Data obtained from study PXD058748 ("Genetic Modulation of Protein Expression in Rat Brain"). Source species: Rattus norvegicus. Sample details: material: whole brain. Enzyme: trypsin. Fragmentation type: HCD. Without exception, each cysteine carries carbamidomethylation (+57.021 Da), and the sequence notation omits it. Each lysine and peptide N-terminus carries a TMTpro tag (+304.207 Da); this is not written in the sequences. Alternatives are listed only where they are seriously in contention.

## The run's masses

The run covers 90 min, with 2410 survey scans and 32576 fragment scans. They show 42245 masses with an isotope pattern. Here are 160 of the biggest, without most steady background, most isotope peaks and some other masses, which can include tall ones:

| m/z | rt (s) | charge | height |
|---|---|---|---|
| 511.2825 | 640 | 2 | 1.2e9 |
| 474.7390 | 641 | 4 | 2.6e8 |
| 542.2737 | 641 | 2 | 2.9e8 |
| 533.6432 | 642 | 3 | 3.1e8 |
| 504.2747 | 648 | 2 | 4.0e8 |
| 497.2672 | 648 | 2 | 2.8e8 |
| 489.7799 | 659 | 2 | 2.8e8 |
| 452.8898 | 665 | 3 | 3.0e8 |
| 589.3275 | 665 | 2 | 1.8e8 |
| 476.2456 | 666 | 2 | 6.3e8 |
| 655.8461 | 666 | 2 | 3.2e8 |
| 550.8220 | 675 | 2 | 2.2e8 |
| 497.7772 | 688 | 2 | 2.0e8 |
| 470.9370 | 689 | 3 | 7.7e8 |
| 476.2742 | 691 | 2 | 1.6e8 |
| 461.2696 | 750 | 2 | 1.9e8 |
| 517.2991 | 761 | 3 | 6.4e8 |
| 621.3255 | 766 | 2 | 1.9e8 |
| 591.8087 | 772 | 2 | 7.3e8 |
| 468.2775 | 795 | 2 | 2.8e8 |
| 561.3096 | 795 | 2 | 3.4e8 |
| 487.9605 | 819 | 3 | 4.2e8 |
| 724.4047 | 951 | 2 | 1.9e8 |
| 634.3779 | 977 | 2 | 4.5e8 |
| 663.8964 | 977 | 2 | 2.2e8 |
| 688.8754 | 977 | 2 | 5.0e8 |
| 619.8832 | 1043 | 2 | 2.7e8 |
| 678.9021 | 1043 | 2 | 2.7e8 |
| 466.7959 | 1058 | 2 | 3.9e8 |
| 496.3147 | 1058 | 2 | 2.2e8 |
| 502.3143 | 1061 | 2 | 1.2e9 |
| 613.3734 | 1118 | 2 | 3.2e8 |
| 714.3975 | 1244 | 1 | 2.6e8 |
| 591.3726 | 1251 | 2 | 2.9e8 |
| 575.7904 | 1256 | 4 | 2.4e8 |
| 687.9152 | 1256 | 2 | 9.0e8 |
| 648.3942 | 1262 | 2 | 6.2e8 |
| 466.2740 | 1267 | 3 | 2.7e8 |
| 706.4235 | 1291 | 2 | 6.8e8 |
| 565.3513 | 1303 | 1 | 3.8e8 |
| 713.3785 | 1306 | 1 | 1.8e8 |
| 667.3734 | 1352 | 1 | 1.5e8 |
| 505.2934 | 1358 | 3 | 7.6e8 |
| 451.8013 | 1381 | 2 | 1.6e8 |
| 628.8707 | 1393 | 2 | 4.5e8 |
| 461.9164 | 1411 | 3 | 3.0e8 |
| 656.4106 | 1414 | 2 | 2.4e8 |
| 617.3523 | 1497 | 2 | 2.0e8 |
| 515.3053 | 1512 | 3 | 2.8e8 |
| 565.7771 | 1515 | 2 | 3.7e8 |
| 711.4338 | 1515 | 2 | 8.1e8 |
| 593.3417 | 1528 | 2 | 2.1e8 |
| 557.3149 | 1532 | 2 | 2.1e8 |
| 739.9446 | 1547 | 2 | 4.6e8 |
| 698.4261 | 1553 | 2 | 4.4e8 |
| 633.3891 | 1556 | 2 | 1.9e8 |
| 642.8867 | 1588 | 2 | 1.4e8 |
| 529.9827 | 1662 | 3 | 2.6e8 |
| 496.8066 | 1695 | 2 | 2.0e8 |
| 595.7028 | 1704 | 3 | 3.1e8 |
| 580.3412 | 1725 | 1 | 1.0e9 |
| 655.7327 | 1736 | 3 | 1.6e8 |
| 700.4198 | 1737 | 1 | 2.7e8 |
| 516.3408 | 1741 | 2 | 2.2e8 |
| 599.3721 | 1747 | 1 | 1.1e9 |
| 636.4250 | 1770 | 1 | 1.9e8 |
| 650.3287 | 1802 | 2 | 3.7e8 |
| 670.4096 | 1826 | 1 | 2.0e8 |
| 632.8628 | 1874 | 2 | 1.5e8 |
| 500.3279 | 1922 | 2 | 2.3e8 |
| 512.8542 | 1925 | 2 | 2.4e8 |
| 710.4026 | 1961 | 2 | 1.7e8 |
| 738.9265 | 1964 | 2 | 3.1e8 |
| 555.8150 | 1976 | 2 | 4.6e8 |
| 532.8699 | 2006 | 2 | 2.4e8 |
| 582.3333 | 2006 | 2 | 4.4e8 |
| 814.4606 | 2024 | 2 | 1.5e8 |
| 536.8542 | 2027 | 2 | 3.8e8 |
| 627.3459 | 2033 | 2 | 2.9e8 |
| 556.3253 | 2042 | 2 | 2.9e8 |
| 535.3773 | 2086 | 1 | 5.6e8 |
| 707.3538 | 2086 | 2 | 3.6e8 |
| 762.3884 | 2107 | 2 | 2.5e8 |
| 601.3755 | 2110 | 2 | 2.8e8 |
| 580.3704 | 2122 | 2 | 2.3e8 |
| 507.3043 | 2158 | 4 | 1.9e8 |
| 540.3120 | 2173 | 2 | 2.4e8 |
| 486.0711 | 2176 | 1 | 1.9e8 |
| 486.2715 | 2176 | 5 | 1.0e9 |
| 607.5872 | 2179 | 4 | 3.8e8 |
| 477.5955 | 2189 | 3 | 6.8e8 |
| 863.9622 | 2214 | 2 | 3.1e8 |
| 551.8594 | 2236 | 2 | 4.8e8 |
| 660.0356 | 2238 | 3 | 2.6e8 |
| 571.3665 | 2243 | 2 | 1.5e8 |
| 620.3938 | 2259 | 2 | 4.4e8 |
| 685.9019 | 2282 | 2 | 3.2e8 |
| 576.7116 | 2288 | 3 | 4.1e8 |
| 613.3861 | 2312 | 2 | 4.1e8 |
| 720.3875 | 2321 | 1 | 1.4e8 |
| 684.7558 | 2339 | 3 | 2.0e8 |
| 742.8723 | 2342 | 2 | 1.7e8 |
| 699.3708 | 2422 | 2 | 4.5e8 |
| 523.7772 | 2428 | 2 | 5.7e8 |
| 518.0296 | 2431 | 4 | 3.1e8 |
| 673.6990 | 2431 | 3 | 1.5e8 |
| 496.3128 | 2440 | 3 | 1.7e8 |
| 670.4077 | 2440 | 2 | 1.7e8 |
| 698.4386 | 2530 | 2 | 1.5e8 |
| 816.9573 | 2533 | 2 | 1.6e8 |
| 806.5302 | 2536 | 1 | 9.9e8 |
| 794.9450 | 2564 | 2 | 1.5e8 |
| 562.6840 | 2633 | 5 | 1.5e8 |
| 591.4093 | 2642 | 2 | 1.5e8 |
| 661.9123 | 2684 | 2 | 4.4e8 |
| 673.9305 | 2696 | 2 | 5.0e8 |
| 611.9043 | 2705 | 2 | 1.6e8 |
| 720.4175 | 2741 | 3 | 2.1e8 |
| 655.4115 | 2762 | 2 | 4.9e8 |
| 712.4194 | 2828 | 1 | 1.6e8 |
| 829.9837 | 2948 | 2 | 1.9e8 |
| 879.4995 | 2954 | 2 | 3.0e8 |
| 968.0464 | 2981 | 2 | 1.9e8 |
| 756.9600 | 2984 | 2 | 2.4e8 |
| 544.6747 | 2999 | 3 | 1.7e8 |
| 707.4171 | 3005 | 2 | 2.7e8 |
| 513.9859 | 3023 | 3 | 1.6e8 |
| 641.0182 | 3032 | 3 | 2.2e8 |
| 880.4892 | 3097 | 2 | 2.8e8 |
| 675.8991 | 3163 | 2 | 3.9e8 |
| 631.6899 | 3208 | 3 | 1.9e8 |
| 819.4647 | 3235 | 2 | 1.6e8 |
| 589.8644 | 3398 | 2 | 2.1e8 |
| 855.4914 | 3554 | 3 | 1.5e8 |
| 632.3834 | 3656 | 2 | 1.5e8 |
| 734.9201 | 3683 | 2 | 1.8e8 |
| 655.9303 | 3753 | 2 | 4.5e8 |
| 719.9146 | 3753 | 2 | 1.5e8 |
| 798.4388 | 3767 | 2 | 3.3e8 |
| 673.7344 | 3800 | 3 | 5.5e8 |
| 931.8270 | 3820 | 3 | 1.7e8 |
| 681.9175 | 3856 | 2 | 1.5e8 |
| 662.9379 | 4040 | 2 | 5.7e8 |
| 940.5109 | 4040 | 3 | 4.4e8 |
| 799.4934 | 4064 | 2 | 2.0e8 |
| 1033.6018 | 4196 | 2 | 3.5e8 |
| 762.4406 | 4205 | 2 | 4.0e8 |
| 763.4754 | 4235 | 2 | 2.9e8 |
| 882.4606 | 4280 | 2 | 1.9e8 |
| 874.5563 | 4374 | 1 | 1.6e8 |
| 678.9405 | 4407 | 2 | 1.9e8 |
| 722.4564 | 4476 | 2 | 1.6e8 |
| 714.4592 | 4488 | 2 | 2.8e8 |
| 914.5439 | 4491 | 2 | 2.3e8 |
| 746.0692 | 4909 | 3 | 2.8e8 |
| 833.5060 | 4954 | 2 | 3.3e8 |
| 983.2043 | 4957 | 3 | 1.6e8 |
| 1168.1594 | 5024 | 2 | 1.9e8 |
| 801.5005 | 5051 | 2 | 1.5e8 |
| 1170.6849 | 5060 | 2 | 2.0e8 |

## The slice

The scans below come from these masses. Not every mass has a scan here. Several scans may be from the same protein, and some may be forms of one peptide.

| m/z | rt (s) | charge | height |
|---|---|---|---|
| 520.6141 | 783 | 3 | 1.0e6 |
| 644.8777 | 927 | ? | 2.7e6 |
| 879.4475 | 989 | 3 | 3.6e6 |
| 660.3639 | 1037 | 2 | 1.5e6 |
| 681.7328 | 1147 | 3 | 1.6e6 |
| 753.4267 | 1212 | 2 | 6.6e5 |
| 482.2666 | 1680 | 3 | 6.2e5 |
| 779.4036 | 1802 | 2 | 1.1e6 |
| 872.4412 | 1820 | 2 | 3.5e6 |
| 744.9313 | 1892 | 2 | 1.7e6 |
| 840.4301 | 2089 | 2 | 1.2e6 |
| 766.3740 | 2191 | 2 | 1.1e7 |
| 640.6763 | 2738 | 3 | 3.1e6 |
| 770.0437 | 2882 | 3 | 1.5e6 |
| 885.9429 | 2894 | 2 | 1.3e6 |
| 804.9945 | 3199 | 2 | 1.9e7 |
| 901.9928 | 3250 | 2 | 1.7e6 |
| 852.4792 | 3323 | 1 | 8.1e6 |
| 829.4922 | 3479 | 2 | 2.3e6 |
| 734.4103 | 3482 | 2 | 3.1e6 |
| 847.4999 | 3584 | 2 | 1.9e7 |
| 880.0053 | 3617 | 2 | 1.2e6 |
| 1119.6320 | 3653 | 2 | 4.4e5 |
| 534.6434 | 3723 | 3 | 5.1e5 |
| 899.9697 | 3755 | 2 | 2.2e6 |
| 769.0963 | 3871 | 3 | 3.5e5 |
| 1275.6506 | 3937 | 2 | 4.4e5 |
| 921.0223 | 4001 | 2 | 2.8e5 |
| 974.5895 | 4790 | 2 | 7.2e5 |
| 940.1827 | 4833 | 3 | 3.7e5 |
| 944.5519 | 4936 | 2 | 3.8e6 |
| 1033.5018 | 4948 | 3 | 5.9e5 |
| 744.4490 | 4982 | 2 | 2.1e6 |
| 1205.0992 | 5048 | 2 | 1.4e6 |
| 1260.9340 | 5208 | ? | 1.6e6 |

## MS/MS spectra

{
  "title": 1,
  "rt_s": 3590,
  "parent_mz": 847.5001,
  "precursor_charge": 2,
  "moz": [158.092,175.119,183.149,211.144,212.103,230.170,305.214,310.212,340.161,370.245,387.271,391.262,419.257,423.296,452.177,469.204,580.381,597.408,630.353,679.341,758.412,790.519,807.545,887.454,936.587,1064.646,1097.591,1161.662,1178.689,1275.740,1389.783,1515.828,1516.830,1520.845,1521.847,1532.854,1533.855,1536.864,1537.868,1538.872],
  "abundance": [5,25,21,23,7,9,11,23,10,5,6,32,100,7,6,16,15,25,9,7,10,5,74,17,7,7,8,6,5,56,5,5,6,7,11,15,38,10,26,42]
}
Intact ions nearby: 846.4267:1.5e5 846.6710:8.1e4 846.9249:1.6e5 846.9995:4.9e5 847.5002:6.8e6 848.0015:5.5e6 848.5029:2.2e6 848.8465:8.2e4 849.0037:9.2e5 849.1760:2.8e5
Ranked matches:
- NPNQEPIPIVLR, 99%
Fragment annotation:
m/z 175.12: y1
m/z 387.27: y3
m/z 597.41: y5
m/z 807.55: y7
m/z 936.59: y8
m/z 1064.65: y9
m/z 1178.69: y10
m/z 1275.74: y11
m/z 419.26: b1
m/z 630.35: b3
m/z 758.41: b4
m/z 887.45: b5
m/z 1097.59: b7
m/z 158.09: y1-17
m/z 370.25: y3-17
m/z 580.38: y5-17
m/z 790.52: y7-17
m/z 1161.66: y10-17
m/z 391.26: a1
m/z 183.15: int PI-28
m/z 211.14: int PI
m/z 212.10: int PN
m/z 310.21: int PIV
m/z 340.16: int PNQ
m/z 423.30: int IPIV
m/z 469.20: int PNQE
m/z 679.34: int PNQEPI
m/z 305.21: cleaved tag

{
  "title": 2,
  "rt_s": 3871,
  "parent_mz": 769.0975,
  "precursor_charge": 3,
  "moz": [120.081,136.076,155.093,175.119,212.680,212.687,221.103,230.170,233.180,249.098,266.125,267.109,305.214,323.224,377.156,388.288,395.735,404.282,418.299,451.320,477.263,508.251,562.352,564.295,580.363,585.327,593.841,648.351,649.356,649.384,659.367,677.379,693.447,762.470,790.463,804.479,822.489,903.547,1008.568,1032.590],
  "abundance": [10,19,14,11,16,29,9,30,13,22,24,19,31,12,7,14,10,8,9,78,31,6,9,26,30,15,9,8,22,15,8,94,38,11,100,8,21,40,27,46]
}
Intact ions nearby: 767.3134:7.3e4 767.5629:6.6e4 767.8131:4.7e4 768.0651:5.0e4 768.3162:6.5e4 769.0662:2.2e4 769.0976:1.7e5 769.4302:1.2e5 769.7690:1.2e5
Ranked matches:
- GDSLILEHQWELEK, 99%
Fragment annotation:
m/z 451.32: y1
m/z 580.36: y2
m/z 693.45: y3
m/z 822.49: y4
m/z 1008.57: y5
m/z 477.26: b2
m/z 564.30: b3
m/z 677.38: b4
m/z 790.46: b5
m/z 903.55: b6
m/z 1032.59: b7
m/z 585.33: b8^2+
m/z 649.36: b9^2+
m/z 562.35: y2-18
m/z 804.48: y4-18
m/z 659.37: b4-18
m/z 649.38: a4
m/z 762.47: a5
m/z 249.10: int EH-18
m/z 266.13: int HQ
m/z 267.11: int EH
m/z 508.25: int LEHQ
m/z 305.21: cleaved tag

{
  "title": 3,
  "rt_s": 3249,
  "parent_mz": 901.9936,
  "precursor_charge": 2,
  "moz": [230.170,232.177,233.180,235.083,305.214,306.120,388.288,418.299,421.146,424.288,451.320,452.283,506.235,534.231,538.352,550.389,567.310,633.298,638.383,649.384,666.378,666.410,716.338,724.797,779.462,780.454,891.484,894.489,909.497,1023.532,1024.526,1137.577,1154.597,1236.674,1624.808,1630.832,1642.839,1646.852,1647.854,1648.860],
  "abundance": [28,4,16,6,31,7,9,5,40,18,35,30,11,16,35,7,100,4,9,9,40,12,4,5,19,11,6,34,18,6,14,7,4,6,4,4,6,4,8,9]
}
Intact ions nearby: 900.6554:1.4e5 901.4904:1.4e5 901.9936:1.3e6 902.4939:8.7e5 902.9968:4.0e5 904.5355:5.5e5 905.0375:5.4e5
Ranked matches:
- FDVLDENQSK, 99%
Fragment annotation:
m/z 451.32: y1
m/z 538.35: y2
m/z 666.41: y3
m/z 780.45: y4
m/z 909.50: y5
m/z 1024.53: y6
m/z 1236.67: y8
m/z 452.28: b1
m/z 567.31: b2
m/z 666.38: b3
m/z 779.46: b4
m/z 894.49: b5
m/z 1023.53: b6
m/z 1137.58: b7
m/z 649.38: y3-17
m/z 891.48: y5-18
m/z 424.29: a1
m/z 638.38: a3
m/z 305.21: cleaved tag

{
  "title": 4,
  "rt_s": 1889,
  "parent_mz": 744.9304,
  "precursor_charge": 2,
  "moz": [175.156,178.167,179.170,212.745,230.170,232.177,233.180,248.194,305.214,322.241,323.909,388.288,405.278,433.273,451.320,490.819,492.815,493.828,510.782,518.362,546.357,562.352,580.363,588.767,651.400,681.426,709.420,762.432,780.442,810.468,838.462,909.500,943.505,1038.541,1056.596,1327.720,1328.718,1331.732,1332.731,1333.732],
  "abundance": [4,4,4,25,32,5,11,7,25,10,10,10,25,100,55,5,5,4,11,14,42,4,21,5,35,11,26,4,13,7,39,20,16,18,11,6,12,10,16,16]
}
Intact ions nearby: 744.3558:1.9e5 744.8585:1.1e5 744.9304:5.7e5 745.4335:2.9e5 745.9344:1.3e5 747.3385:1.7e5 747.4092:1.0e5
Ranked matches:
- QLYEAEK, 99%
Fragment annotation:
m/z 451.32: y1
m/z 580.36: y2
m/z 651.40: y3
m/z 780.44: y4
m/z 943.51: y5
m/z 1056.60: y6
m/z 433.27: b1
m/z 546.36: b2
m/z 709.42: b3
m/z 838.46: b4
m/z 909.50: b5
m/z 1038.54: b6
m/z 562.35: y2-18
m/z 762.43: y4-18
m/z 405.28: a1
m/z 518.36: a2
m/z 681.43: a3
m/z 810.47: a4
m/z 305.21: cleaved tag

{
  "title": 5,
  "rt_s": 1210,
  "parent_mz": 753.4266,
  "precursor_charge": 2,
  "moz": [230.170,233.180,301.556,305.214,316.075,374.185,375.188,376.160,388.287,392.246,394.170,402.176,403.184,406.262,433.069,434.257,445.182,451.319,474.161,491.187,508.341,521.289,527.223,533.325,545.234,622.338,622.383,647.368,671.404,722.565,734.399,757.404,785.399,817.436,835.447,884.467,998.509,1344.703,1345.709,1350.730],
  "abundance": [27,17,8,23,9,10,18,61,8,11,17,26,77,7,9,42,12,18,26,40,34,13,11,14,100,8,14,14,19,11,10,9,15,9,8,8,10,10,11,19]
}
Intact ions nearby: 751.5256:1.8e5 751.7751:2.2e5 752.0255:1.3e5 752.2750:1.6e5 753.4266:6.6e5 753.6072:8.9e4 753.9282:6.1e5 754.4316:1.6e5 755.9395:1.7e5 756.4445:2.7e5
Ranked matches:
- SETYVNGK, 99%
Fragment annotation:
m/z 451.32: y1
m/z 508.34: y2
m/z 622.38: y3
m/z 392.25: b1
m/z 521.29: b2
m/z 622.34: b3
m/z 785.40: b4
m/z 884.47: b5
m/z 998.51: b6
m/z 757.40: a4
m/z 305.21: cleaved tag

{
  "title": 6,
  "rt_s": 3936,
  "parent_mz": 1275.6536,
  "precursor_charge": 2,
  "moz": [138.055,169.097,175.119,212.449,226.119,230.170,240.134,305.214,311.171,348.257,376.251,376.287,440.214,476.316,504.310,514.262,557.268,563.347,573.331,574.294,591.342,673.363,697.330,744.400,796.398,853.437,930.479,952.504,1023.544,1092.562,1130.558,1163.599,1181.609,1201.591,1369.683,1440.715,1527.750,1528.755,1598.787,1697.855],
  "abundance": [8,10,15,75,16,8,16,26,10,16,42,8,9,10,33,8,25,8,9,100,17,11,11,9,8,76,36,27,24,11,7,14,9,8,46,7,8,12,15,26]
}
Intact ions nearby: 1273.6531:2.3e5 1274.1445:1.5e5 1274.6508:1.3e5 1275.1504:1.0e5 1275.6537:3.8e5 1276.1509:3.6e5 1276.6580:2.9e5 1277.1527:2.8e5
Ranked matches:
- AQSFDVASAPAAAEWAVPQSSR, 99%
Fragment annotation:
m/z 175.12: y1
m/z 574.29: y5
m/z 673.36: y6
m/z 744.40: y7
m/z 930.48: y8
m/z 1130.56: y10
m/z 1201.59: y11
m/z 1369.68: y13
m/z 1440.72: y14
m/z 1527.75: y15
m/z 1598.79: y16
m/z 1697.86: y17
m/z 376.25: b1
m/z 504.31: b2
m/z 591.34: b3
m/z 853.44: b5
m/z 952.50: b6
m/z 1023.54: b7
m/z 1181.61: b9
m/z 557.27: y5-17
m/z 573.33: b3-18
m/z 1092.56: b8-18
m/z 1163.60: b9-18
m/z 348.26: a1
m/z 476.32: a2
m/z 563.35: a3
m/z 169.10: int AP
m/z 226.12: int PQ
m/z 240.13: int APA
m/z 311.17: int APAA
m/z 440.21: int PAAAE
m/z 305.21: cleaved tag
m/z 1528.76: y15 isotope

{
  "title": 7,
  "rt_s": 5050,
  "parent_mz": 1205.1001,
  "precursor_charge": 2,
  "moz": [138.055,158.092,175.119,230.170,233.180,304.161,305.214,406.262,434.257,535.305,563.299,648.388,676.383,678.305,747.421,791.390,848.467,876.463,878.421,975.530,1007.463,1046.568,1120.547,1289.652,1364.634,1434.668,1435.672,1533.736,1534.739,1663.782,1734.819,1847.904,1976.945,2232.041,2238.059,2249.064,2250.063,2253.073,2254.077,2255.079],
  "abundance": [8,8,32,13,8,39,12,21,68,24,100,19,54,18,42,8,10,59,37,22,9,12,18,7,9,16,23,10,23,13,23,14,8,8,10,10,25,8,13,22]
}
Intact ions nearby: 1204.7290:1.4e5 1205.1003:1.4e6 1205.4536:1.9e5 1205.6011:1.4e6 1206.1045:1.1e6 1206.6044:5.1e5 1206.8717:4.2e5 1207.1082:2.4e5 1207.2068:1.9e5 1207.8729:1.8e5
Ranked matches:
- EEIAEVANEIESLGSTEER, 99%
Fragment annotation:
m/z 175.12: y1
m/z 304.16: y2
m/z 678.31: y6
m/z 791.39: y7
m/z 878.42: y8
m/z 1007.46: y9
m/z 1120.55: y10
m/z 1434.67: y13
m/z 1533.74: y14
m/z 434.26: b1
m/z 563.30: b2
m/z 676.38: b3
m/z 747.42: b4
m/z 876.46: b5
m/z 975.53: b6
m/z 1046.57: b7
m/z 1289.65: b9
m/z 158.09: y1-17
m/z 406.26: a1
m/z 535.31: a2
m/z 648.39: a3
m/z 848.47: a5
m/z 305.21: cleaved tag
m/z 1435.67: y13 isotope

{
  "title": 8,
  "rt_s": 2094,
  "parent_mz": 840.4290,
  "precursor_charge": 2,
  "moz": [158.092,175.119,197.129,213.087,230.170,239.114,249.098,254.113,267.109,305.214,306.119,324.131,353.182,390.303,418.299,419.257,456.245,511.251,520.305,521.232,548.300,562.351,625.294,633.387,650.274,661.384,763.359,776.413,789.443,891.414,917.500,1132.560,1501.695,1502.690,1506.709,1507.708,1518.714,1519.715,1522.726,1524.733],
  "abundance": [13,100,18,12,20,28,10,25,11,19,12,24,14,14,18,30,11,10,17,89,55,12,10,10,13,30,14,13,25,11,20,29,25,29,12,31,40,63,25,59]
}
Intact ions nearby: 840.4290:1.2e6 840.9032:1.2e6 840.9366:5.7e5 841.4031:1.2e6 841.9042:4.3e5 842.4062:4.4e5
Ranked matches:
- NELQQLEGSSDR, 99%
Fragment annotation:
m/z 175.12: y1
m/z 521.23: y5
m/z 650.27: y6
m/z 763.36: y7
m/z 891.41: y8
m/z 1132.56: y10
m/z 419.26: b1
m/z 548.30: b2
m/z 661.38: b3
m/z 789.44: b4
m/z 917.50: b5
m/z 158.09: y1-17
m/z 520.31: a2
m/z 633.39: a3
m/z 305.21: cleaved tag

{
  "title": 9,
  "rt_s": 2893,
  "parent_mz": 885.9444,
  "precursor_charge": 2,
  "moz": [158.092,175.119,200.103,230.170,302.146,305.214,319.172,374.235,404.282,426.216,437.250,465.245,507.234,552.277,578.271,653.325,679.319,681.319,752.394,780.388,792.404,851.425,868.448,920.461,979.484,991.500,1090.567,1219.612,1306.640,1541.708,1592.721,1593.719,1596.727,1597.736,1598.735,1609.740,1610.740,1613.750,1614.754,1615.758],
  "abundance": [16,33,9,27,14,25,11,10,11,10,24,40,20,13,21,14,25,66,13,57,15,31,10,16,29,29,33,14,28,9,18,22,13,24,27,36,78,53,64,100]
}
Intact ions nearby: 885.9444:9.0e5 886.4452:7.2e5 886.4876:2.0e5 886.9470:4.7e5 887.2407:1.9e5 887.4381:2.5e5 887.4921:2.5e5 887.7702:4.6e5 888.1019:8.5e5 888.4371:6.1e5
Ranked matches:
- CSEVAQLTAGMSGR, 99%
Fragment annotation:
m/z 175.12: y1
m/z 319.17: y3
m/z 507.23: y5
m/z 578.27: y6
m/z 679.32: y7
m/z 792.40: y8
m/z 920.46: y9
m/z 991.50: y10
m/z 1090.57: y11
m/z 1219.61: y12
m/z 1306.64: y13
m/z 465.25: b1
m/z 552.28: b2
m/z 681.32: b3
m/z 780.39: b4
m/z 851.43: b5
m/z 979.48: b6
m/z 158.09: y1-17
m/z 302.15: y3-17
m/z 437.25: a1
m/z 653.33: a3
m/z 752.39: a4
m/z 200.10: int AQ
m/z 305.21: cleaved tag

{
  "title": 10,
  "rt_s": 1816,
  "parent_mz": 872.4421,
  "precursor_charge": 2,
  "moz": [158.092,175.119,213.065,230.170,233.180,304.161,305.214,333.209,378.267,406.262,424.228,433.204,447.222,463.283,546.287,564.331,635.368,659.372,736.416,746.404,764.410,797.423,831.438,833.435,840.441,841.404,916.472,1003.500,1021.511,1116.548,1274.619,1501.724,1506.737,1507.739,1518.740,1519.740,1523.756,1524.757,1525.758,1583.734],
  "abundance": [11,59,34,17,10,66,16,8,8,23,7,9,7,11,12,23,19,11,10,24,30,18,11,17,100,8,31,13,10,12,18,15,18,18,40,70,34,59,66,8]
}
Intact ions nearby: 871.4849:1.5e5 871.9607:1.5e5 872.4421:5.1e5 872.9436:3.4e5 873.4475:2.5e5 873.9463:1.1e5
Ranked matches:
- TGTAEM[Oxidation]SSILEER, 99%
Fragment annotation:
m/z 175.12: y1
m/z 304.16: y2
m/z 433.20: y3
m/z 546.29: y4
m/z 659.37: y5
m/z 746.40: y6
m/z 833.44: y7
m/z 406.26: b1
m/z 463.28: b2
m/z 564.33: b3
m/z 635.37: b4
m/z 764.41: b5
m/z 158.09: y1-17
m/z 916.47: y8-64
m/z 1116.55: y10-64
m/z 1274.62: y12-64
m/z 1021.51: b8-64
m/z 378.27: a1
m/z 736.42: a5
m/z 840.44: parent-64^2+
m/z 305.21: cleaved tag

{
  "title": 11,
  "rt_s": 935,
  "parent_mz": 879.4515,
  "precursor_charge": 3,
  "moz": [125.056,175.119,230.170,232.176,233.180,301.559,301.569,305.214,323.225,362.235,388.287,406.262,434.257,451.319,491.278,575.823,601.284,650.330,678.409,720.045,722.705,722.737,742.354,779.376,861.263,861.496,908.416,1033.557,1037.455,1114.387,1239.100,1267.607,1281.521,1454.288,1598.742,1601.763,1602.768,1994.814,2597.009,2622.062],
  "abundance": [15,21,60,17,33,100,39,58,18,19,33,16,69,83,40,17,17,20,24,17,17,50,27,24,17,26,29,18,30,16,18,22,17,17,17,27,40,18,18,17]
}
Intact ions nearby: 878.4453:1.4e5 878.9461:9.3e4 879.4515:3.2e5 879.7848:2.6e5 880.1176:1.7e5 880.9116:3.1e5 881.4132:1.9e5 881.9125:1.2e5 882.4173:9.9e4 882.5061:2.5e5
Ranked matches:
- ESEEEEEDTEQNKK, 99%
Fragment annotation:
m/z 451.32: y1
m/z 678.41: y6^2+
m/z 434.26: b1
m/z 650.33: b3
m/z 779.38: b4
m/z 908.42: b5
m/z 1037.46: b6
m/z 1281.52: b8
m/z 406.26: a1
m/z 305.21: cleaved tag

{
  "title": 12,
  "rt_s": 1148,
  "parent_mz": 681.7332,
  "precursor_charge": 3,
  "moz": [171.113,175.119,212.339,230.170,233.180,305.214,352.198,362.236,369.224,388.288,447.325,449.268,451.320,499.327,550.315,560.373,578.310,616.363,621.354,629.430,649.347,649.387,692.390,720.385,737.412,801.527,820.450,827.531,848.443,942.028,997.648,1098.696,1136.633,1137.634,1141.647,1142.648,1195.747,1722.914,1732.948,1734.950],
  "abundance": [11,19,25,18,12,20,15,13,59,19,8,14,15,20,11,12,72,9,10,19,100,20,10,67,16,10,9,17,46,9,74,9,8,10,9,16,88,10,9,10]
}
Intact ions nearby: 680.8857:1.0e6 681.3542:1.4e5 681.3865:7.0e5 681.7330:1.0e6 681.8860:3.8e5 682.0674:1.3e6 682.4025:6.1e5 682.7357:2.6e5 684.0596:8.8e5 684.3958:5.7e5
Ranked matches:
- GSEAAQPTPVKPPR, 99%
Fragment annotation:
m/z 175.12: y1
m/z 369.22: y3
m/z 801.53: y4
m/z 997.65: y6
m/z 499.33: y6^2+
m/z 1098.70: y7
m/z 1195.75: y8
m/z 362.24: b1
m/z 449.27: b2
m/z 578.31: b3
m/z 649.35: b4
m/z 720.39: b5
m/z 848.44: b6
m/z 352.20: y3-17
m/z 550.32: a3
m/z 621.35: a4
m/z 692.39: a5
m/z 820.45: a6
m/z 629.43: int PVK
m/z 827.53: int PTPVK
m/z 305.21: cleaved tag

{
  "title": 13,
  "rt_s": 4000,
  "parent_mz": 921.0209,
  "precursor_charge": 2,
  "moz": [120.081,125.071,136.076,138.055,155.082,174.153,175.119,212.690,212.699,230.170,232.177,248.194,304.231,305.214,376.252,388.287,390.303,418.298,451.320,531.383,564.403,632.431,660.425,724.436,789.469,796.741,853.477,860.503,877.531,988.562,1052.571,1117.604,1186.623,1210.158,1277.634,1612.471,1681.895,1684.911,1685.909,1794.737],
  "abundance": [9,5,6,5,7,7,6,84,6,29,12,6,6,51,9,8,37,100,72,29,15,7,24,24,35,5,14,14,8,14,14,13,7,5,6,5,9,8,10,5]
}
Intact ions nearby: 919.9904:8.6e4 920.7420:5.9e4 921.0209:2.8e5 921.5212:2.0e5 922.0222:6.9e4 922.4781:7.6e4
Ranked matches:
- LLEEAQECLK, 99%
Fragment annotation:
m/z 451.32: y1
m/z 564.40: y2
m/z 724.44: y3
m/z 853.48: y4
m/z 1052.57: y6
m/z 418.30: b1
m/z 531.38: b2
m/z 660.43: b3
m/z 789.47: b4
m/z 860.50: b5
m/z 988.56: b6
m/z 1117.60: b7
m/z 1277.63: b8
m/z 390.30: a1
m/z 632.43: a3
m/z 305.21: cleaved tag

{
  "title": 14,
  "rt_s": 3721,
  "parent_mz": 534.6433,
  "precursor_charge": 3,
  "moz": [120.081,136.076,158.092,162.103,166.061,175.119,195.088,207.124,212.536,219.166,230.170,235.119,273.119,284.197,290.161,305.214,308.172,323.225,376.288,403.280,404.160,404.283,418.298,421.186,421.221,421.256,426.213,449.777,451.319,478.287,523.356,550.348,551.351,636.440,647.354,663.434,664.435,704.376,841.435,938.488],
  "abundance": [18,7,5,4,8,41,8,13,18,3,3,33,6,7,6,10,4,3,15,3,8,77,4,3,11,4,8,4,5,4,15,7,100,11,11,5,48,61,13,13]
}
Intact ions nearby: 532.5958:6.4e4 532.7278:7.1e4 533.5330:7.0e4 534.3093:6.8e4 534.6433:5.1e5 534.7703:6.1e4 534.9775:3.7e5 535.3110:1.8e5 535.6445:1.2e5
Ranked matches:
- VFIPHGLIMDR, 99%
Fragment annotation:
m/z 175.12: y1
m/z 421.19: y3
m/z 647.35: y5
m/z 704.38: y6
m/z 841.44: y7
m/z 421.22: y7^2+
m/z 938.49: y8
m/z 404.28: b1
m/z 551.35: b2
m/z 664.44: b3
m/z 449.78: b5^2+
m/z 478.29: b6^2+
m/z 158.09: y1-17
m/z 273.12: y2-17
m/z 404.16: y3-17
m/z 376.29: a1
m/z 523.36: a2
m/z 636.44: a3
m/z 195.09: int HG
m/z 207.12: int PH-28
m/z 235.12: int PH
m/z 284.20: int GLI
m/z 308.17: int HGL
m/z 421.26: int HGLI
m/z 120.08: imm. F
m/z 305.21: cleaved tag

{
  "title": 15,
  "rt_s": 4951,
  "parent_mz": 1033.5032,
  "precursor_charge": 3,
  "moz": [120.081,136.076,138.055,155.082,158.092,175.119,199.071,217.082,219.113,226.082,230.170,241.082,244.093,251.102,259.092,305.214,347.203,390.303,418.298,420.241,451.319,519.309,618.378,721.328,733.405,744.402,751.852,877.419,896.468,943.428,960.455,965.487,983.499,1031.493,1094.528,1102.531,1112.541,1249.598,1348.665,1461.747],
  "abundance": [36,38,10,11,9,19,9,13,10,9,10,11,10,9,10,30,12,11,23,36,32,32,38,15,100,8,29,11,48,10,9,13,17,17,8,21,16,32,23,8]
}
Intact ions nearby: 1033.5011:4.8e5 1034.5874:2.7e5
Ranked matches:
- DVVDYSEENFAIVFAAM[Oxidation]GVNMETAR, 90%
Fragment annotation:
m/z 175.12: y1
m/z 347.20: y3
m/z 721.33: y6
m/z 877.42: y8
m/z 420.24: b1
m/z 519.31: b2
m/z 618.38: b3
m/z 733.41: b4
m/z 896.47: b5
m/z 983.50: b6
m/z 1112.54: b7
m/z 158.09: y1-17
m/z 960.46: y9-64
m/z 1031.49: y10-64
m/z 1102.53: y11-64
m/z 1249.60: y12-64
m/z 1348.67: y13-64
m/z 1461.75: y14-64
m/z 965.49: b6-18
m/z 1094.53: b7-18
m/z 199.07: int SE-18
m/z 217.08: int SE
m/z 219.11: int FA
m/z 226.08: int EN-18
m/z 241.08: int EE-18
m/z 244.09: int EN
m/z 251.10: int YS
m/z 259.09: int EE
m/z 120.08: imm. F
m/z 136.08: imm. Y
m/z 305.21: cleaved tag

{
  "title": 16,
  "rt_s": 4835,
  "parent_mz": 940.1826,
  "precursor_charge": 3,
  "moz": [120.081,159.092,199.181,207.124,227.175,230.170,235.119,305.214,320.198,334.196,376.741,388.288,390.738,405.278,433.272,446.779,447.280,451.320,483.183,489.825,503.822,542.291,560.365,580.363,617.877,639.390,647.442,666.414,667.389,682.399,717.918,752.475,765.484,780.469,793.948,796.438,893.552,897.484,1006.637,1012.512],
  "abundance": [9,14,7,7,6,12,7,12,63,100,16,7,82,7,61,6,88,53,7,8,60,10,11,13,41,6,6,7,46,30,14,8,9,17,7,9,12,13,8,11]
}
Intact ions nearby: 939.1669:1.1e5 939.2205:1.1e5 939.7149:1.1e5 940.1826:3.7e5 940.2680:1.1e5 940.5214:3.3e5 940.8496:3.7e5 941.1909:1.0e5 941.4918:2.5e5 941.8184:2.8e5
Ranked matches:
- QPHILLLDEATSALDTESEK, 98%
Fragment annotation:
m/z 451.32: y1
m/z 580.36: y2
m/z 796.44: y4
m/z 897.48: y5
m/z 1012.51: y6
m/z 433.27: b1
m/z 667.39: b3
m/z 334.20: b3^2+
m/z 780.47: b4
m/z 390.74: b4^2+
m/z 893.55: b5
m/z 447.28: b5^2+
m/z 1006.64: b6
m/z 503.82: b6^2+
m/z 560.37: b7^2+
m/z 617.88: b8^2+
m/z 682.40: b9^2+
m/z 717.92: b10^2+
m/z 405.28: a1
m/z 639.39: a3
m/z 752.48: a4
m/z 199.18: int IL-28
m/z 207.12: int PH-28
m/z 227.18: int IL
m/z 235.12: int PH
m/z 305.21: cleaved tag

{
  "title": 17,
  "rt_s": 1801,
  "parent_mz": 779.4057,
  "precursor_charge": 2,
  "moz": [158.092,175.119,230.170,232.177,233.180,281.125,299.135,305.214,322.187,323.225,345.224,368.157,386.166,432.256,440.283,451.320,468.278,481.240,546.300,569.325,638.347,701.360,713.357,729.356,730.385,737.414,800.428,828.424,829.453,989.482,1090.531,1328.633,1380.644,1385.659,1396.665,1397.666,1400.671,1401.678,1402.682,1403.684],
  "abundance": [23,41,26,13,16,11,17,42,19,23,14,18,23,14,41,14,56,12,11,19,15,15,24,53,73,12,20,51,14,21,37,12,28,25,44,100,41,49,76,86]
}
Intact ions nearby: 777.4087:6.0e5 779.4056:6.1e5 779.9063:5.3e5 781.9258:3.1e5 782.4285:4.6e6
Ranked matches:
- YTCVPSNSLGR, 99%
Fragment annotation:
m/z 175.12: y1
m/z 345.22: y3
m/z 432.26: y4
m/z 546.30: y5
m/z 730.39: y7
m/z 829.45: y8
m/z 989.48: y9
m/z 1090.53: y10
m/z 468.28: b1
m/z 569.33: b2
m/z 729.36: b3
m/z 828.42: b4
m/z 158.09: y1-17
m/z 713.36: y7-17
m/z 440.28: a1
m/z 701.36: a3
m/z 800.43: a4
m/z 281.13: int PSN-18
m/z 299.14: int PSN
m/z 386.17: int PSNS
m/z 305.21: cleaved tag

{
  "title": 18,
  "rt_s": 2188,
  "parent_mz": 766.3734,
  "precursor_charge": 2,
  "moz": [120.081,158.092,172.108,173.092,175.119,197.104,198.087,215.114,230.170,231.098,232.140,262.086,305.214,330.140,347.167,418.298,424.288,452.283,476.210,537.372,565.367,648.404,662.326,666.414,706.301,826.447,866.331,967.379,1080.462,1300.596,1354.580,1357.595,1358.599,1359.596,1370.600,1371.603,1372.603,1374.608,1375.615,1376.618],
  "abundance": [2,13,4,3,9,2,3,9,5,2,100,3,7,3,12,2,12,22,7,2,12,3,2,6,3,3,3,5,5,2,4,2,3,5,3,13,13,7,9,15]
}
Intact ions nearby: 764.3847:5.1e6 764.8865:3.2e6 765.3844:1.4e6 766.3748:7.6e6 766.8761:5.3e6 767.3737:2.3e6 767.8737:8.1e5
Ranked matches:
- FLTCTEEDGR, 99%
Fragment annotation:
m/z 175.12: y1
m/z 232.14: y2
m/z 347.17: y3
m/z 476.21: y4
m/z 706.30: y6
m/z 866.33: y7
m/z 967.38: y8
m/z 1080.46: y9
m/z 452.28: b1
m/z 565.37: b2
m/z 666.41: b3
m/z 826.45: b4
m/z 1300.60: b8
m/z 158.09: y1-17
m/z 215.11: y2-17
m/z 330.14: y3-17
m/z 648.40: b3-18
m/z 424.29: a1
m/z 537.37: a2
m/z 231.10: int TE
m/z 262.09: int TC
m/z 120.08: imm. F
m/z 305.21: cleaved tag

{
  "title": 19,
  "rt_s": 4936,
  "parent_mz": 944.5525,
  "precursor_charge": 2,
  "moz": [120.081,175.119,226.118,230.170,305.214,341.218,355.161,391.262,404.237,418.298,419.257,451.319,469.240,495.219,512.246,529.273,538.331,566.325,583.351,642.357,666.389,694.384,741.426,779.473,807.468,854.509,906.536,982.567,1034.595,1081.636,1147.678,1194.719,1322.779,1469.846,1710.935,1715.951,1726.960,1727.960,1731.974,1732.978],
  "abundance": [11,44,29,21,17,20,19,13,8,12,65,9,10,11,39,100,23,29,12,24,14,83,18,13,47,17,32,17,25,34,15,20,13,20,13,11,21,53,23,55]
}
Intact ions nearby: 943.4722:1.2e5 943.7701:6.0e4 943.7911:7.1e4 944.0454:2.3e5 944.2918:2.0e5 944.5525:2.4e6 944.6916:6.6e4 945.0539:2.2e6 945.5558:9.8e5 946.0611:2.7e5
Ranked matches:
- NFQIVQLVIPQER, 99%
Fragment annotation:
m/z 175.12: y1
m/z 529.27: y4
m/z 642.36: y5
m/z 741.43: y6
m/z 854.51: y7
m/z 982.57: y8
m/z 1081.64: y9
m/z 1194.72: y10
m/z 1322.78: y11
m/z 1469.85: y12
m/z 419.26: b1
m/z 566.33: b2
m/z 694.38: b3
m/z 807.47: b4
m/z 906.54: b5
m/z 1034.60: b6
m/z 1147.68: b7
m/z 512.25: y4-17
m/z 391.26: a1
m/z 538.33: a2
m/z 666.39: a3
m/z 779.47: a4
m/z 226.12: int PQ
m/z 341.22: int QIV
m/z 355.16: int PQE
m/z 120.08: imm. F
m/z 305.21: cleaved tag

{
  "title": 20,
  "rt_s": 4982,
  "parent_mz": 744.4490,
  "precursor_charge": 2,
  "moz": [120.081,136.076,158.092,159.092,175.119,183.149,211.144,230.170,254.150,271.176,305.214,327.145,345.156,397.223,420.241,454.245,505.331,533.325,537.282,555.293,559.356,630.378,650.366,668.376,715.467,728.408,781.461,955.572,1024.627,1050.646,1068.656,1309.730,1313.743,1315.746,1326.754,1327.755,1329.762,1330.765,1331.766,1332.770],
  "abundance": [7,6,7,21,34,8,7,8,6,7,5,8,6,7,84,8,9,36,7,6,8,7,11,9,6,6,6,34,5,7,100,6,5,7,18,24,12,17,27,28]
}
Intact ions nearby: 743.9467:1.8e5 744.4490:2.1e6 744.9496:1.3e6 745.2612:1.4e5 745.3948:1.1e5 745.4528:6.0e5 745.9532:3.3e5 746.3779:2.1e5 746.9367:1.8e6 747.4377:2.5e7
Ranked matches:
- DIPIWGTLIR, 99%
Fragment annotation:
m/z 175.12: y1
m/z 559.36: y5
m/z 955.57: y8
m/z 1068.66: y9
m/z 420.24: b1
m/z 533.33: b2
m/z 630.38: b3
m/z 158.09: y1-17
m/z 271.18: y2-17
m/z 728.41: y6-17
m/z 1050.65: y9-18
m/z 505.33: a2
m/z 183.15: int IP-28
m/z 211.14: int IP
m/z 327.15: int WGT-18
m/z 345.16: int WGT
m/z 397.22: int PIW
m/z 454.25: int PIWG
m/z 555.29: int PIWGT
m/z 668.38: int PIWGTL
m/z 159.09: imm. W
m/z 305.21: cleaved tag

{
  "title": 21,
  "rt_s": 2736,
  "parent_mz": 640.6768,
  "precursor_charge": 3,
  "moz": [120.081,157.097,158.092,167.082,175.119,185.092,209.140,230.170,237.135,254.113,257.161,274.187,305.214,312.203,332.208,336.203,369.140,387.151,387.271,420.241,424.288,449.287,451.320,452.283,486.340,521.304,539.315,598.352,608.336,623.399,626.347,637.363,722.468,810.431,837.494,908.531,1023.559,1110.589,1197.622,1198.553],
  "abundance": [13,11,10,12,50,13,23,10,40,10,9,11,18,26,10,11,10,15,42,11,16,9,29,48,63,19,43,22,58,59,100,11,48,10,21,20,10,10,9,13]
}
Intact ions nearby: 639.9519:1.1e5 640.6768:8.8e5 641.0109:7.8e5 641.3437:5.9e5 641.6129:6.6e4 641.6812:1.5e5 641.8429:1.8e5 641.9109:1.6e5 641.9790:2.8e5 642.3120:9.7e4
Ranked matches:
- FSSPSSDADVHVLVR, 99%
Fragment annotation:
m/z 175.12: y1
m/z 274.19: y2
m/z 387.27: y3
m/z 486.34: y4
m/z 623.40: y5
m/z 312.20: y5^2+
m/z 722.47: y6
m/z 837.49: y7
m/z 908.53: y8
m/z 1023.56: y9
m/z 1110.59: y10
m/z 1197.62: y11
m/z 452.28: b1
m/z 539.32: b2
m/z 626.35: b3
m/z 810.43: b5
m/z 1198.55: b9
m/z 158.09: y1-17
m/z 257.16: y2-17
m/z 521.30: b2-18
m/z 608.34: b3-18
m/z 424.29: a1
m/z 598.35: a3
m/z 157.10: int SP-28
m/z 167.08: int SP-18
m/z 185.09: int SP
m/z 209.14: int VH-28
m/z 237.14: int VH
m/z 336.20: int VHV
m/z 387.15: int PSSD
m/z 449.29: int VHVL
m/z 120.08: imm. F
m/z 305.21: cleaved tag

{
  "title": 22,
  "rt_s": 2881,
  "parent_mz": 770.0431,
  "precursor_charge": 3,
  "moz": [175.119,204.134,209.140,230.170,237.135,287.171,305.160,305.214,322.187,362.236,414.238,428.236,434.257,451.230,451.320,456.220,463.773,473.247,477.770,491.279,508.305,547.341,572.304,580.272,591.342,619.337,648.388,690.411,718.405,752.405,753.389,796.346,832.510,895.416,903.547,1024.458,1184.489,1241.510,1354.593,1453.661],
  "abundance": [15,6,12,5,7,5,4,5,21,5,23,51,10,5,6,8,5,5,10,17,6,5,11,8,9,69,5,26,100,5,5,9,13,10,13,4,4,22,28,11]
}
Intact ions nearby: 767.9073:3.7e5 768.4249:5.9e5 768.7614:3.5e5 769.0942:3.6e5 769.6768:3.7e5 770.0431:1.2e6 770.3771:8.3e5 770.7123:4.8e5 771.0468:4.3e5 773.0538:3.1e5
Ranked matches:
- GEQVHVLGCEVSEEEFR, 99%
Fragment annotation:
m/z 175.12: y1
m/z 322.19: y2
m/z 451.23: y3
m/z 580.27: y4
m/z 796.35: y6
m/z 895.42: y7
m/z 1024.46: y8
m/z 1184.49: y9
m/z 1241.51: y10
m/z 1354.59: y11
m/z 1453.66: y12
m/z 362.24: b1
m/z 491.28: b2
m/z 619.34: b3
m/z 718.41: b4
m/z 428.24: b5^2+
m/z 477.77: b6^2+
m/z 305.16: y2-17
m/z 591.34: a3
m/z 690.41: a4
m/z 209.14: int VH-28
m/z 237.14: int VH
m/z 305.21: cleaved tag

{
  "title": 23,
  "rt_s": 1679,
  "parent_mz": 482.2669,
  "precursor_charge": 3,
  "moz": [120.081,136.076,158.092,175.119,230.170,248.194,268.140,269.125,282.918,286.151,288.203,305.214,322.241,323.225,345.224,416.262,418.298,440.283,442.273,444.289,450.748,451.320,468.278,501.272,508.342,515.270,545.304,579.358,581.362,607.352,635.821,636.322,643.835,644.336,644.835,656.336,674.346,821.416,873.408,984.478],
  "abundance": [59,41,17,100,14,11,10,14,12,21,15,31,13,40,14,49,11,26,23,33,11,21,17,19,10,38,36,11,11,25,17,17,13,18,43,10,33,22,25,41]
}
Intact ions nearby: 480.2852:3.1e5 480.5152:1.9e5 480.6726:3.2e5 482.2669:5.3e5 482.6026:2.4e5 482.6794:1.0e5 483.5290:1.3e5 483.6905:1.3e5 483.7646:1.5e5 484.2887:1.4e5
Ranked matches:
- RYFEEIQR, 99%
Fragment annotation:
m/z 175.12: y1
m/z 416.26: y3
m/z 545.30: y4
m/z 674.35: y5
m/z 821.42: y6
m/z 984.48: y7
m/z 450.75: b4^2+
m/z 515.27: b5^2+
m/z 158.09: y1-17
m/z 286.15: y2-17
m/z 656.34: y5-18
m/z 607.35: b2-17
m/z 120.08: imm. F
m/z 136.08: imm. Y
m/z 305.21: cleaved tag

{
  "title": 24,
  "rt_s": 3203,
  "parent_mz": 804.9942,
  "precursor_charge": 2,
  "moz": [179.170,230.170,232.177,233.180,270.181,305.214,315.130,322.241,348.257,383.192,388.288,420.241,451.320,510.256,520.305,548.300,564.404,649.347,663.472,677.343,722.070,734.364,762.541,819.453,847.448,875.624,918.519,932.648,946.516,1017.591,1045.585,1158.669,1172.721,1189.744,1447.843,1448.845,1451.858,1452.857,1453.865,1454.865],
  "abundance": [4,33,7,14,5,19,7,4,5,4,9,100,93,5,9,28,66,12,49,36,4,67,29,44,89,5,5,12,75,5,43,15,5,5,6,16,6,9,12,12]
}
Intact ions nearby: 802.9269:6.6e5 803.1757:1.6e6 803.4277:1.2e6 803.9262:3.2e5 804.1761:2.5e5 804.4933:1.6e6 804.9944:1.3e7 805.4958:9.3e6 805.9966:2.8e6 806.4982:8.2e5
Ranked matches:
- DQEGIVVLK, 99%
Fragment annotation:
m/z 451.32: y1
m/z 564.40: y2
m/z 663.47: y3
m/z 762.54: y4
m/z 875.62: y5
m/z 932.65: y6
m/z 1189.74: y8
m/z 420.24: b1
m/z 548.30: b2
m/z 677.34: b3
m/z 734.36: b4
m/z 847.45: b5
m/z 946.52: b6
m/z 1045.59: b7
m/z 1158.67: b8
m/z 1172.72: y8-17
m/z 520.31: a2
m/z 649.35: a3
m/z 819.45: a5
m/z 918.52: a6
m/z 1017.59: a7
m/z 270.18: int GIV
m/z 315.13: int QEG
m/z 305.21: cleaved tag

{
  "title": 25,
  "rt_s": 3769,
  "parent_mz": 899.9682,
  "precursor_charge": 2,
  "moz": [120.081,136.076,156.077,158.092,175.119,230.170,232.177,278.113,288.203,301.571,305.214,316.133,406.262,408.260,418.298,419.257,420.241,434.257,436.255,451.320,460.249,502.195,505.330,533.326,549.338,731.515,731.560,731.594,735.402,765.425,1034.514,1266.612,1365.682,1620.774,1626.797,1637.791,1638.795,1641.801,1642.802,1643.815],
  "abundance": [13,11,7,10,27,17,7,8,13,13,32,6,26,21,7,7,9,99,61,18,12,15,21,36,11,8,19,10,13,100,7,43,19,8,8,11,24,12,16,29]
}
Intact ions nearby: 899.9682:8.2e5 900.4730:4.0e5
Ranked matches:
- EVPSMADSLYNIR, 90%
Fragment annotation:
m/z 175.12: y1
m/z 288.20: y2
m/z 765.43: y6
m/z 1266.61: y11
m/z 1365.68: y12
m/z 434.26: b1
m/z 533.33: b2
m/z 1034.51: b7
m/z 158.09: y1-17
m/z 406.26: a1
m/z 505.33: a2
m/z 278.11: int YN
m/z 316.13: int PSM
m/z 502.20: int PSMAD
m/z 136.08: imm. Y
m/z 305.21: cleaved tag

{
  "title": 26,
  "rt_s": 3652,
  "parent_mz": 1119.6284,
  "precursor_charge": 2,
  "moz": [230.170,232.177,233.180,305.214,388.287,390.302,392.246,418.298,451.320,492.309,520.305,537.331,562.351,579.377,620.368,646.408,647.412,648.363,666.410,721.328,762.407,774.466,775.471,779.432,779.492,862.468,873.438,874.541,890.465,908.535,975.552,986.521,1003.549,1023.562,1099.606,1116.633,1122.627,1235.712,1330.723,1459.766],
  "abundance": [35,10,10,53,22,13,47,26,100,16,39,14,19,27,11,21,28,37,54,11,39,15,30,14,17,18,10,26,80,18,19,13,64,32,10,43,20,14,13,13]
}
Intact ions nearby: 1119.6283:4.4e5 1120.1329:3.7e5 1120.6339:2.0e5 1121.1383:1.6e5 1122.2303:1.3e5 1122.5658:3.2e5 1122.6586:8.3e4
Ranked matches:
- SQQNQLLVDELSQK, 99%
Fragment annotation:
m/z 451.32: y1
m/z 579.38: y2
m/z 666.41: y3
m/z 779.49: y4
m/z 908.54: y5
m/z 1023.56: y6
m/z 1122.63: y7
m/z 1235.71: y8
m/z 392.25: b1
m/z 520.31: b2
m/z 648.36: b3
m/z 762.41: b4
m/z 890.47: b5
m/z 1003.55: b6
m/z 1116.63: b7
m/z 1330.72: b9
m/z 1459.77: b10
m/z 562.35: y2-17
m/z 873.44: b5-17
m/z 986.52: b6-17
m/z 1099.61: b7-17
m/z 492.31: a2
m/z 620.37: a3
m/z 862.47: a5
m/z 975.55: a6
m/z 305.21: cleaved tag

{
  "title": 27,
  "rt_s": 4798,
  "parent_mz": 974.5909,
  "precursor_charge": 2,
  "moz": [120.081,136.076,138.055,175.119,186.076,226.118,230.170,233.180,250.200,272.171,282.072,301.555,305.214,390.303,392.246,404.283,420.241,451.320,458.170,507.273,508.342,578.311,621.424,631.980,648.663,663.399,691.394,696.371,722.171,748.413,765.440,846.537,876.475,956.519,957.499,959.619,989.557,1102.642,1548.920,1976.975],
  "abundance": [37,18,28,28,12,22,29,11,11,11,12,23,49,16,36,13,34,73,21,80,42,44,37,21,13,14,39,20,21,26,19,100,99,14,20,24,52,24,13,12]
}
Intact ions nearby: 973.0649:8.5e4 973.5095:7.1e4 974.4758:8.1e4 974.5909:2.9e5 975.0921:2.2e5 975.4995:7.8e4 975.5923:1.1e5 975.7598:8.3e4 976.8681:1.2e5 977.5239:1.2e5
Ranked matches:
- SDALGQILPQLGK, 99%
Fragment annotation:
m/z 451.32: y1
m/z 508.34: y2
m/z 621.42: y3
m/z 846.54: y5
m/z 959.62: y6
m/z 392.25: b1
m/z 507.27: b2
m/z 578.31: b3
m/z 691.39: b4
m/z 748.41: b5
m/z 876.48: b6
m/z 989.56: b7
m/z 1102.64: b8
m/z 663.40: a4
m/z 226.12: int PQ
m/z 305.21: cleaved tag

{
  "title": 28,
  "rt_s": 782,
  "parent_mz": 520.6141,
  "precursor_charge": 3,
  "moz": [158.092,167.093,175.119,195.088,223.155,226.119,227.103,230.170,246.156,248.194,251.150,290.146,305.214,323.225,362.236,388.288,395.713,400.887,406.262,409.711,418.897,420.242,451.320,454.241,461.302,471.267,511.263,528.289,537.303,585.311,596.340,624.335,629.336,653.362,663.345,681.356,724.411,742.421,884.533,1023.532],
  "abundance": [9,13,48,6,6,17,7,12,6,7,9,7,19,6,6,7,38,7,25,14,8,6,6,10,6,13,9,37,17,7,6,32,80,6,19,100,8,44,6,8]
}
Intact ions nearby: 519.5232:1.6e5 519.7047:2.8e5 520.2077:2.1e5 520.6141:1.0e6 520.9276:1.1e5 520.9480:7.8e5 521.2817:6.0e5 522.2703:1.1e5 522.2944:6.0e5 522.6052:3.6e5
Ranked matches:
- TMSGHLTGPQAR, 99%
Fragment annotation:
m/z 175.12: y1
m/z 246.16: y2
m/z 471.27: y4
m/z 528.29: y5
m/z 629.34: y6
m/z 742.42: y7
m/z 1023.53: y10
m/z 406.26: b1
m/z 537.30: b2
m/z 624.34: b3
m/z 681.36: b4
m/z 409.71: b5^2+
m/z 158.09: y1-17
m/z 454.24: y4-17
m/z 511.26: y5-17
m/z 724.41: y7-18
m/z 663.35: b4-18
m/z 596.34: a3
m/z 653.36: a4
m/z 167.09: int GH-28
m/z 195.09: int GH
m/z 223.16: int HL-28
m/z 226.12: int PQ
m/z 251.15: int HL
m/z 305.21: cleaved tag

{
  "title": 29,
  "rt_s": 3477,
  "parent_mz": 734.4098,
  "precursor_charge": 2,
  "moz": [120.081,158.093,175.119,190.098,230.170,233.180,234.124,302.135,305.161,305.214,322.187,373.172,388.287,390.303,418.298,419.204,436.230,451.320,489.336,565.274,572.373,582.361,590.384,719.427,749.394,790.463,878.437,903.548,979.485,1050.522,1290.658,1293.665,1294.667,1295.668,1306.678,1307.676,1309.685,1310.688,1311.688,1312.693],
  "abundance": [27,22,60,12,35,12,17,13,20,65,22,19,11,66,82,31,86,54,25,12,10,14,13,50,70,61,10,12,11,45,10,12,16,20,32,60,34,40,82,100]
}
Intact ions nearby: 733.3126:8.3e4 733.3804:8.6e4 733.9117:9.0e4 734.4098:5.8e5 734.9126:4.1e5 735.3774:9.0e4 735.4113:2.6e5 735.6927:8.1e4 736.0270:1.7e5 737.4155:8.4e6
Ranked matches:
- IATEAIENFR, 99%
Fragment annotation:
m/z 175.12: y1
m/z 322.19: y2
m/z 436.23: y3
m/z 565.27: y4
m/z 749.39: y6
m/z 878.44: y7
m/z 979.49: y8
m/z 1050.52: y9
m/z 418.30: b1
m/z 489.34: b2
m/z 590.38: b3
m/z 719.43: b4
m/z 790.46: b5
m/z 903.55: b6
m/z 158.09: y1-17
m/z 305.16: y2-17
m/z 419.20: y3-17
m/z 572.37: b3-18
m/z 390.30: a1
m/z 302.14: int ATE
m/z 373.17: int ATEA
m/z 120.08: imm. F
m/z 305.21: cleaved tag

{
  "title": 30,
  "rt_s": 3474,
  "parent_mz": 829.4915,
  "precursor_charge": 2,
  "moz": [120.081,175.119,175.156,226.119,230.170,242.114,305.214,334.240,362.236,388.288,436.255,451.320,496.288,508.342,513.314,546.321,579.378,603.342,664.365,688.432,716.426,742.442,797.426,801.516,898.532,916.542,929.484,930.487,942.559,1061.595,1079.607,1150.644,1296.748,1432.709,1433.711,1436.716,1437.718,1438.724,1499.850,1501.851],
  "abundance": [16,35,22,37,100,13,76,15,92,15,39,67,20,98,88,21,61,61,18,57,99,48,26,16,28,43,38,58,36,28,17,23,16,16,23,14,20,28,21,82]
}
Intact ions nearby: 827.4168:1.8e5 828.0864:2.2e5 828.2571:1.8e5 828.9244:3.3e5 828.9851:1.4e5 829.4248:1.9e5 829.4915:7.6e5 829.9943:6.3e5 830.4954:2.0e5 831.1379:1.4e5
Ranked matches:
- GPSGLLSYAGK, 99%
Fragment annotation:
m/z 451.32: y1
m/z 508.34: y2
m/z 579.38: y3
m/z 742.44: y4
m/z 942.56: y6
m/z 1296.75: y10
m/z 362.24: b1
m/z 546.32: b3
m/z 603.34: b4
m/z 716.43: b5
m/z 916.54: b7
m/z 1079.61: b8
m/z 1150.64: b9
m/z 898.53: b7-18
m/z 1061.60: b8-18
m/z 334.24: a1
m/z 688.43: a5
m/z 242.11: int PSG
m/z 305.21: cleaved tag

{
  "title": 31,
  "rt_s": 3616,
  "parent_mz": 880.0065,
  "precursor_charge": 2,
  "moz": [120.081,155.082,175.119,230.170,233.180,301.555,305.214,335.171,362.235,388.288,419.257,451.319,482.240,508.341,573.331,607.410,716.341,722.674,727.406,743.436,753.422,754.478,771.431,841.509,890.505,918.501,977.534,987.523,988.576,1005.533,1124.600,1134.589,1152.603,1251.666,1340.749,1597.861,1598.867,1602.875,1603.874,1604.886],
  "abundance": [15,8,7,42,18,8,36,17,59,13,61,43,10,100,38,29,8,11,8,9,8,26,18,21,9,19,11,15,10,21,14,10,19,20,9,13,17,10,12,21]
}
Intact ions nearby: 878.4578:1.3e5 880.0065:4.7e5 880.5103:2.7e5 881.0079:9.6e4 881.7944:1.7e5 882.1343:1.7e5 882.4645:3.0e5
Ranked matches:
- GGPGPTFSFVGK, 99%
Fragment annotation:
m/z 451.32: y1
m/z 508.34: y2
m/z 607.41: y3
m/z 754.48: y4
m/z 841.51: y5
m/z 988.58: y6
m/z 1340.75: y10
m/z 362.24: b1
m/z 419.26: b2
m/z 573.33: b4
m/z 771.43: b6
m/z 918.50: b7
m/z 1005.53: b8
m/z 1152.60: b9
m/z 1251.67: b10
m/z 753.42: b6-18
m/z 987.52: b8-18
m/z 1134.59: b9-18
m/z 743.44: a6
m/z 890.51: a7
m/z 977.53: a8
m/z 1124.60: a9
m/z 155.08: int GP
m/z 120.08: imm. F
m/z 305.21: cleaved tag

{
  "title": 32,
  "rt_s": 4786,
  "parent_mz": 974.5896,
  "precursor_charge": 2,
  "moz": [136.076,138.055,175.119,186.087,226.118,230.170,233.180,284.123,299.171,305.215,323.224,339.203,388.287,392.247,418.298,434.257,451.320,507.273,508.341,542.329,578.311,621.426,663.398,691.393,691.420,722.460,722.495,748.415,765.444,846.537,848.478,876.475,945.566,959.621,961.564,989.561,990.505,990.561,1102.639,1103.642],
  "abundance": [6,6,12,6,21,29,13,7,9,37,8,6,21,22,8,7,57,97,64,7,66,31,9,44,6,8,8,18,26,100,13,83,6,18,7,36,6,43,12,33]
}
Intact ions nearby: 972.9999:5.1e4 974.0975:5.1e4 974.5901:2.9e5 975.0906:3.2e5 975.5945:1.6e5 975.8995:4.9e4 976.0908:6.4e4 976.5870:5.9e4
The same precursor as scan 27 and at about the same time. The peaks in common include scan 27's b6, b7, b8, y1, y2, y3, y5 and y6.
Ranked matches:
- SDALGQILPQLGK, 99%
Fragment annotation:
m/z 451.32: y1
m/z 508.34: y2
m/z 621.43: y3
m/z 846.54: y5
m/z 959.62: y6
m/z 392.25: b1
m/z 507.27: b2
m/z 578.31: b3
m/z 691.39: b4
m/z 748.42: b5
m/z 876.48: b6
m/z 989.56: b7
m/z 1102.64: b8
m/z 663.40: a4
m/z 848.48: a6
m/z 961.56: a7
m/z 186.09: int GQ
m/z 226.12: int PQ
m/z 299.17: int LGQ
m/z 339.20: int LPQ
m/z 305.22: cleaved tag
m/z 990.56: b7 isotope

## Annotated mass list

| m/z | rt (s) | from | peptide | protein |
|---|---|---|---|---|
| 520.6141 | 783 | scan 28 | TMSGHLTGPQAR | Itsn1 |
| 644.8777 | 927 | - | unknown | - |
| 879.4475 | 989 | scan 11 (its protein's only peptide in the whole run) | ESEEEEEDTEQNKK | Nolc1 (rests on one peptide) |
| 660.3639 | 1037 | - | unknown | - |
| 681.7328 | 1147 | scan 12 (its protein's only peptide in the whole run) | GSEAAQPTPVKPPR | Cavin3 (rests on one peptide) |
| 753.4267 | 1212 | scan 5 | SETYVNGK | Kif1b |
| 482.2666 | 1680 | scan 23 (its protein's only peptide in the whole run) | RYFEEIQR | Ncoa5 (rests on one peptide) |
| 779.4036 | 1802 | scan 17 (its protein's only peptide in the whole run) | YTCVPSNSLGR | Igsf9b (rests on one peptide) |
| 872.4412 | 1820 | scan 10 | TGTAEM[Oxidation]SSILEER | Atp5f1a |
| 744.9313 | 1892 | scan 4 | QLYEAEK | Rb1cc1 |
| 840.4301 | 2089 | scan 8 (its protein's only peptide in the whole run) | NELQQLEGSSDR | Rad50 (rests on one peptide) |
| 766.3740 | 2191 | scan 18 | FLTCTEEDGR | Phyhipl |
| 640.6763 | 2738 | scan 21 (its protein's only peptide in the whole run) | FSSPSSDADVHVLVR | Bltp3b (rests on one peptide) |
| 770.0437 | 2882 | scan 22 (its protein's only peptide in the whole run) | GEQVHVLGCEVSEEEFR | Elp5 (rests on one peptide) |
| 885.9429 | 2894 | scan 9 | CSEVAQLTAGMSGR | Atad3a |
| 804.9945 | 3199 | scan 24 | DQEGIVVLK | Itsn1 |
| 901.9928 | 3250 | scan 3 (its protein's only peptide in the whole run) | FDVLDENQSK | Traf7 (rests on one peptide) |
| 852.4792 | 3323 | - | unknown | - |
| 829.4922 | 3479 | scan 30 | GPSGLLSYAGK | Cyb5r1 |
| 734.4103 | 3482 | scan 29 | IATEAIENFR | Abcb1a |
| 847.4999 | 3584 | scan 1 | NPNQEPIPIVLR | Arhgap1 |
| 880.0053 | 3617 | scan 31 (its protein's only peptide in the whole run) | GGPGPTFSFVGK | Trir (rests on one peptide) |
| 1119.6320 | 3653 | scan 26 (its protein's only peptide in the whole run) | SQQNQLLVDELSQK | Kif5a (rests on one peptide) |
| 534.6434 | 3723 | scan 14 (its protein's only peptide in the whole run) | VFIPHGLIMDR | Hprt1 (rests on one peptide) |
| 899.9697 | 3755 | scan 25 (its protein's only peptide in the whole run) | EVPSMADSLYNIR | Camsap1 (rests on one peptide) |
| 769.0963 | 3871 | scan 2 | GDSLILEHQWELEK | Kif1b |
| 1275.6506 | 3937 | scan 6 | AQSFDVASAPAAAEWAVPQSSR | Itsn1 |
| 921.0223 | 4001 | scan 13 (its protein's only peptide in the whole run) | LLEEAQECLK | Zw10 (rests on one peptide) |
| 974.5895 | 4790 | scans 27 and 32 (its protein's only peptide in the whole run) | SDALGQILPQLGK | Lpin2 (rests on one peptide) |
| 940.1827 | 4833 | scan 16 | QPHILLLDEATSALDTESEK | Abcb1a |
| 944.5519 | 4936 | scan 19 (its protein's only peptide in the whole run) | NFQIVQLVIPQER | Mtmr7 (rests on one peptide) |
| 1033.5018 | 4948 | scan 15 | DVVDYSEENFAIVFAAM[Oxidation]GVNMETAR | Atp6v1b2 |
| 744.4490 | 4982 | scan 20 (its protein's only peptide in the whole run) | DIPIWGTLIR | Lpcat1 (rests on one peptide) |
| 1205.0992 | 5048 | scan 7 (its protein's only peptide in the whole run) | EEIAEVANEIESLGSTEER | Cyth1 (rests on one peptide) |
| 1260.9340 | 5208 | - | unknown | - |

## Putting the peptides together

- Scans 2 and 5: 2 peptides of Kinesin-like protein KIF1B (Kif1b, O88658). These scans cover residues 603-610 and 1485-1498 of its 1816 residues.
- Scans 6, 24 and 28: 3 peptides of Intersectin-1 (Itsn1, Q9WVE9). These scans cover residues 201-222, 235-246 and 463-471 of its 1713 residues.
- Scans 16 and 29: 2 peptides of P-type phospholipid transporter (Abcb1a, A0A9K3Y745). These scans cover residues 888-897 and 1185-1204 of its 1272 residues.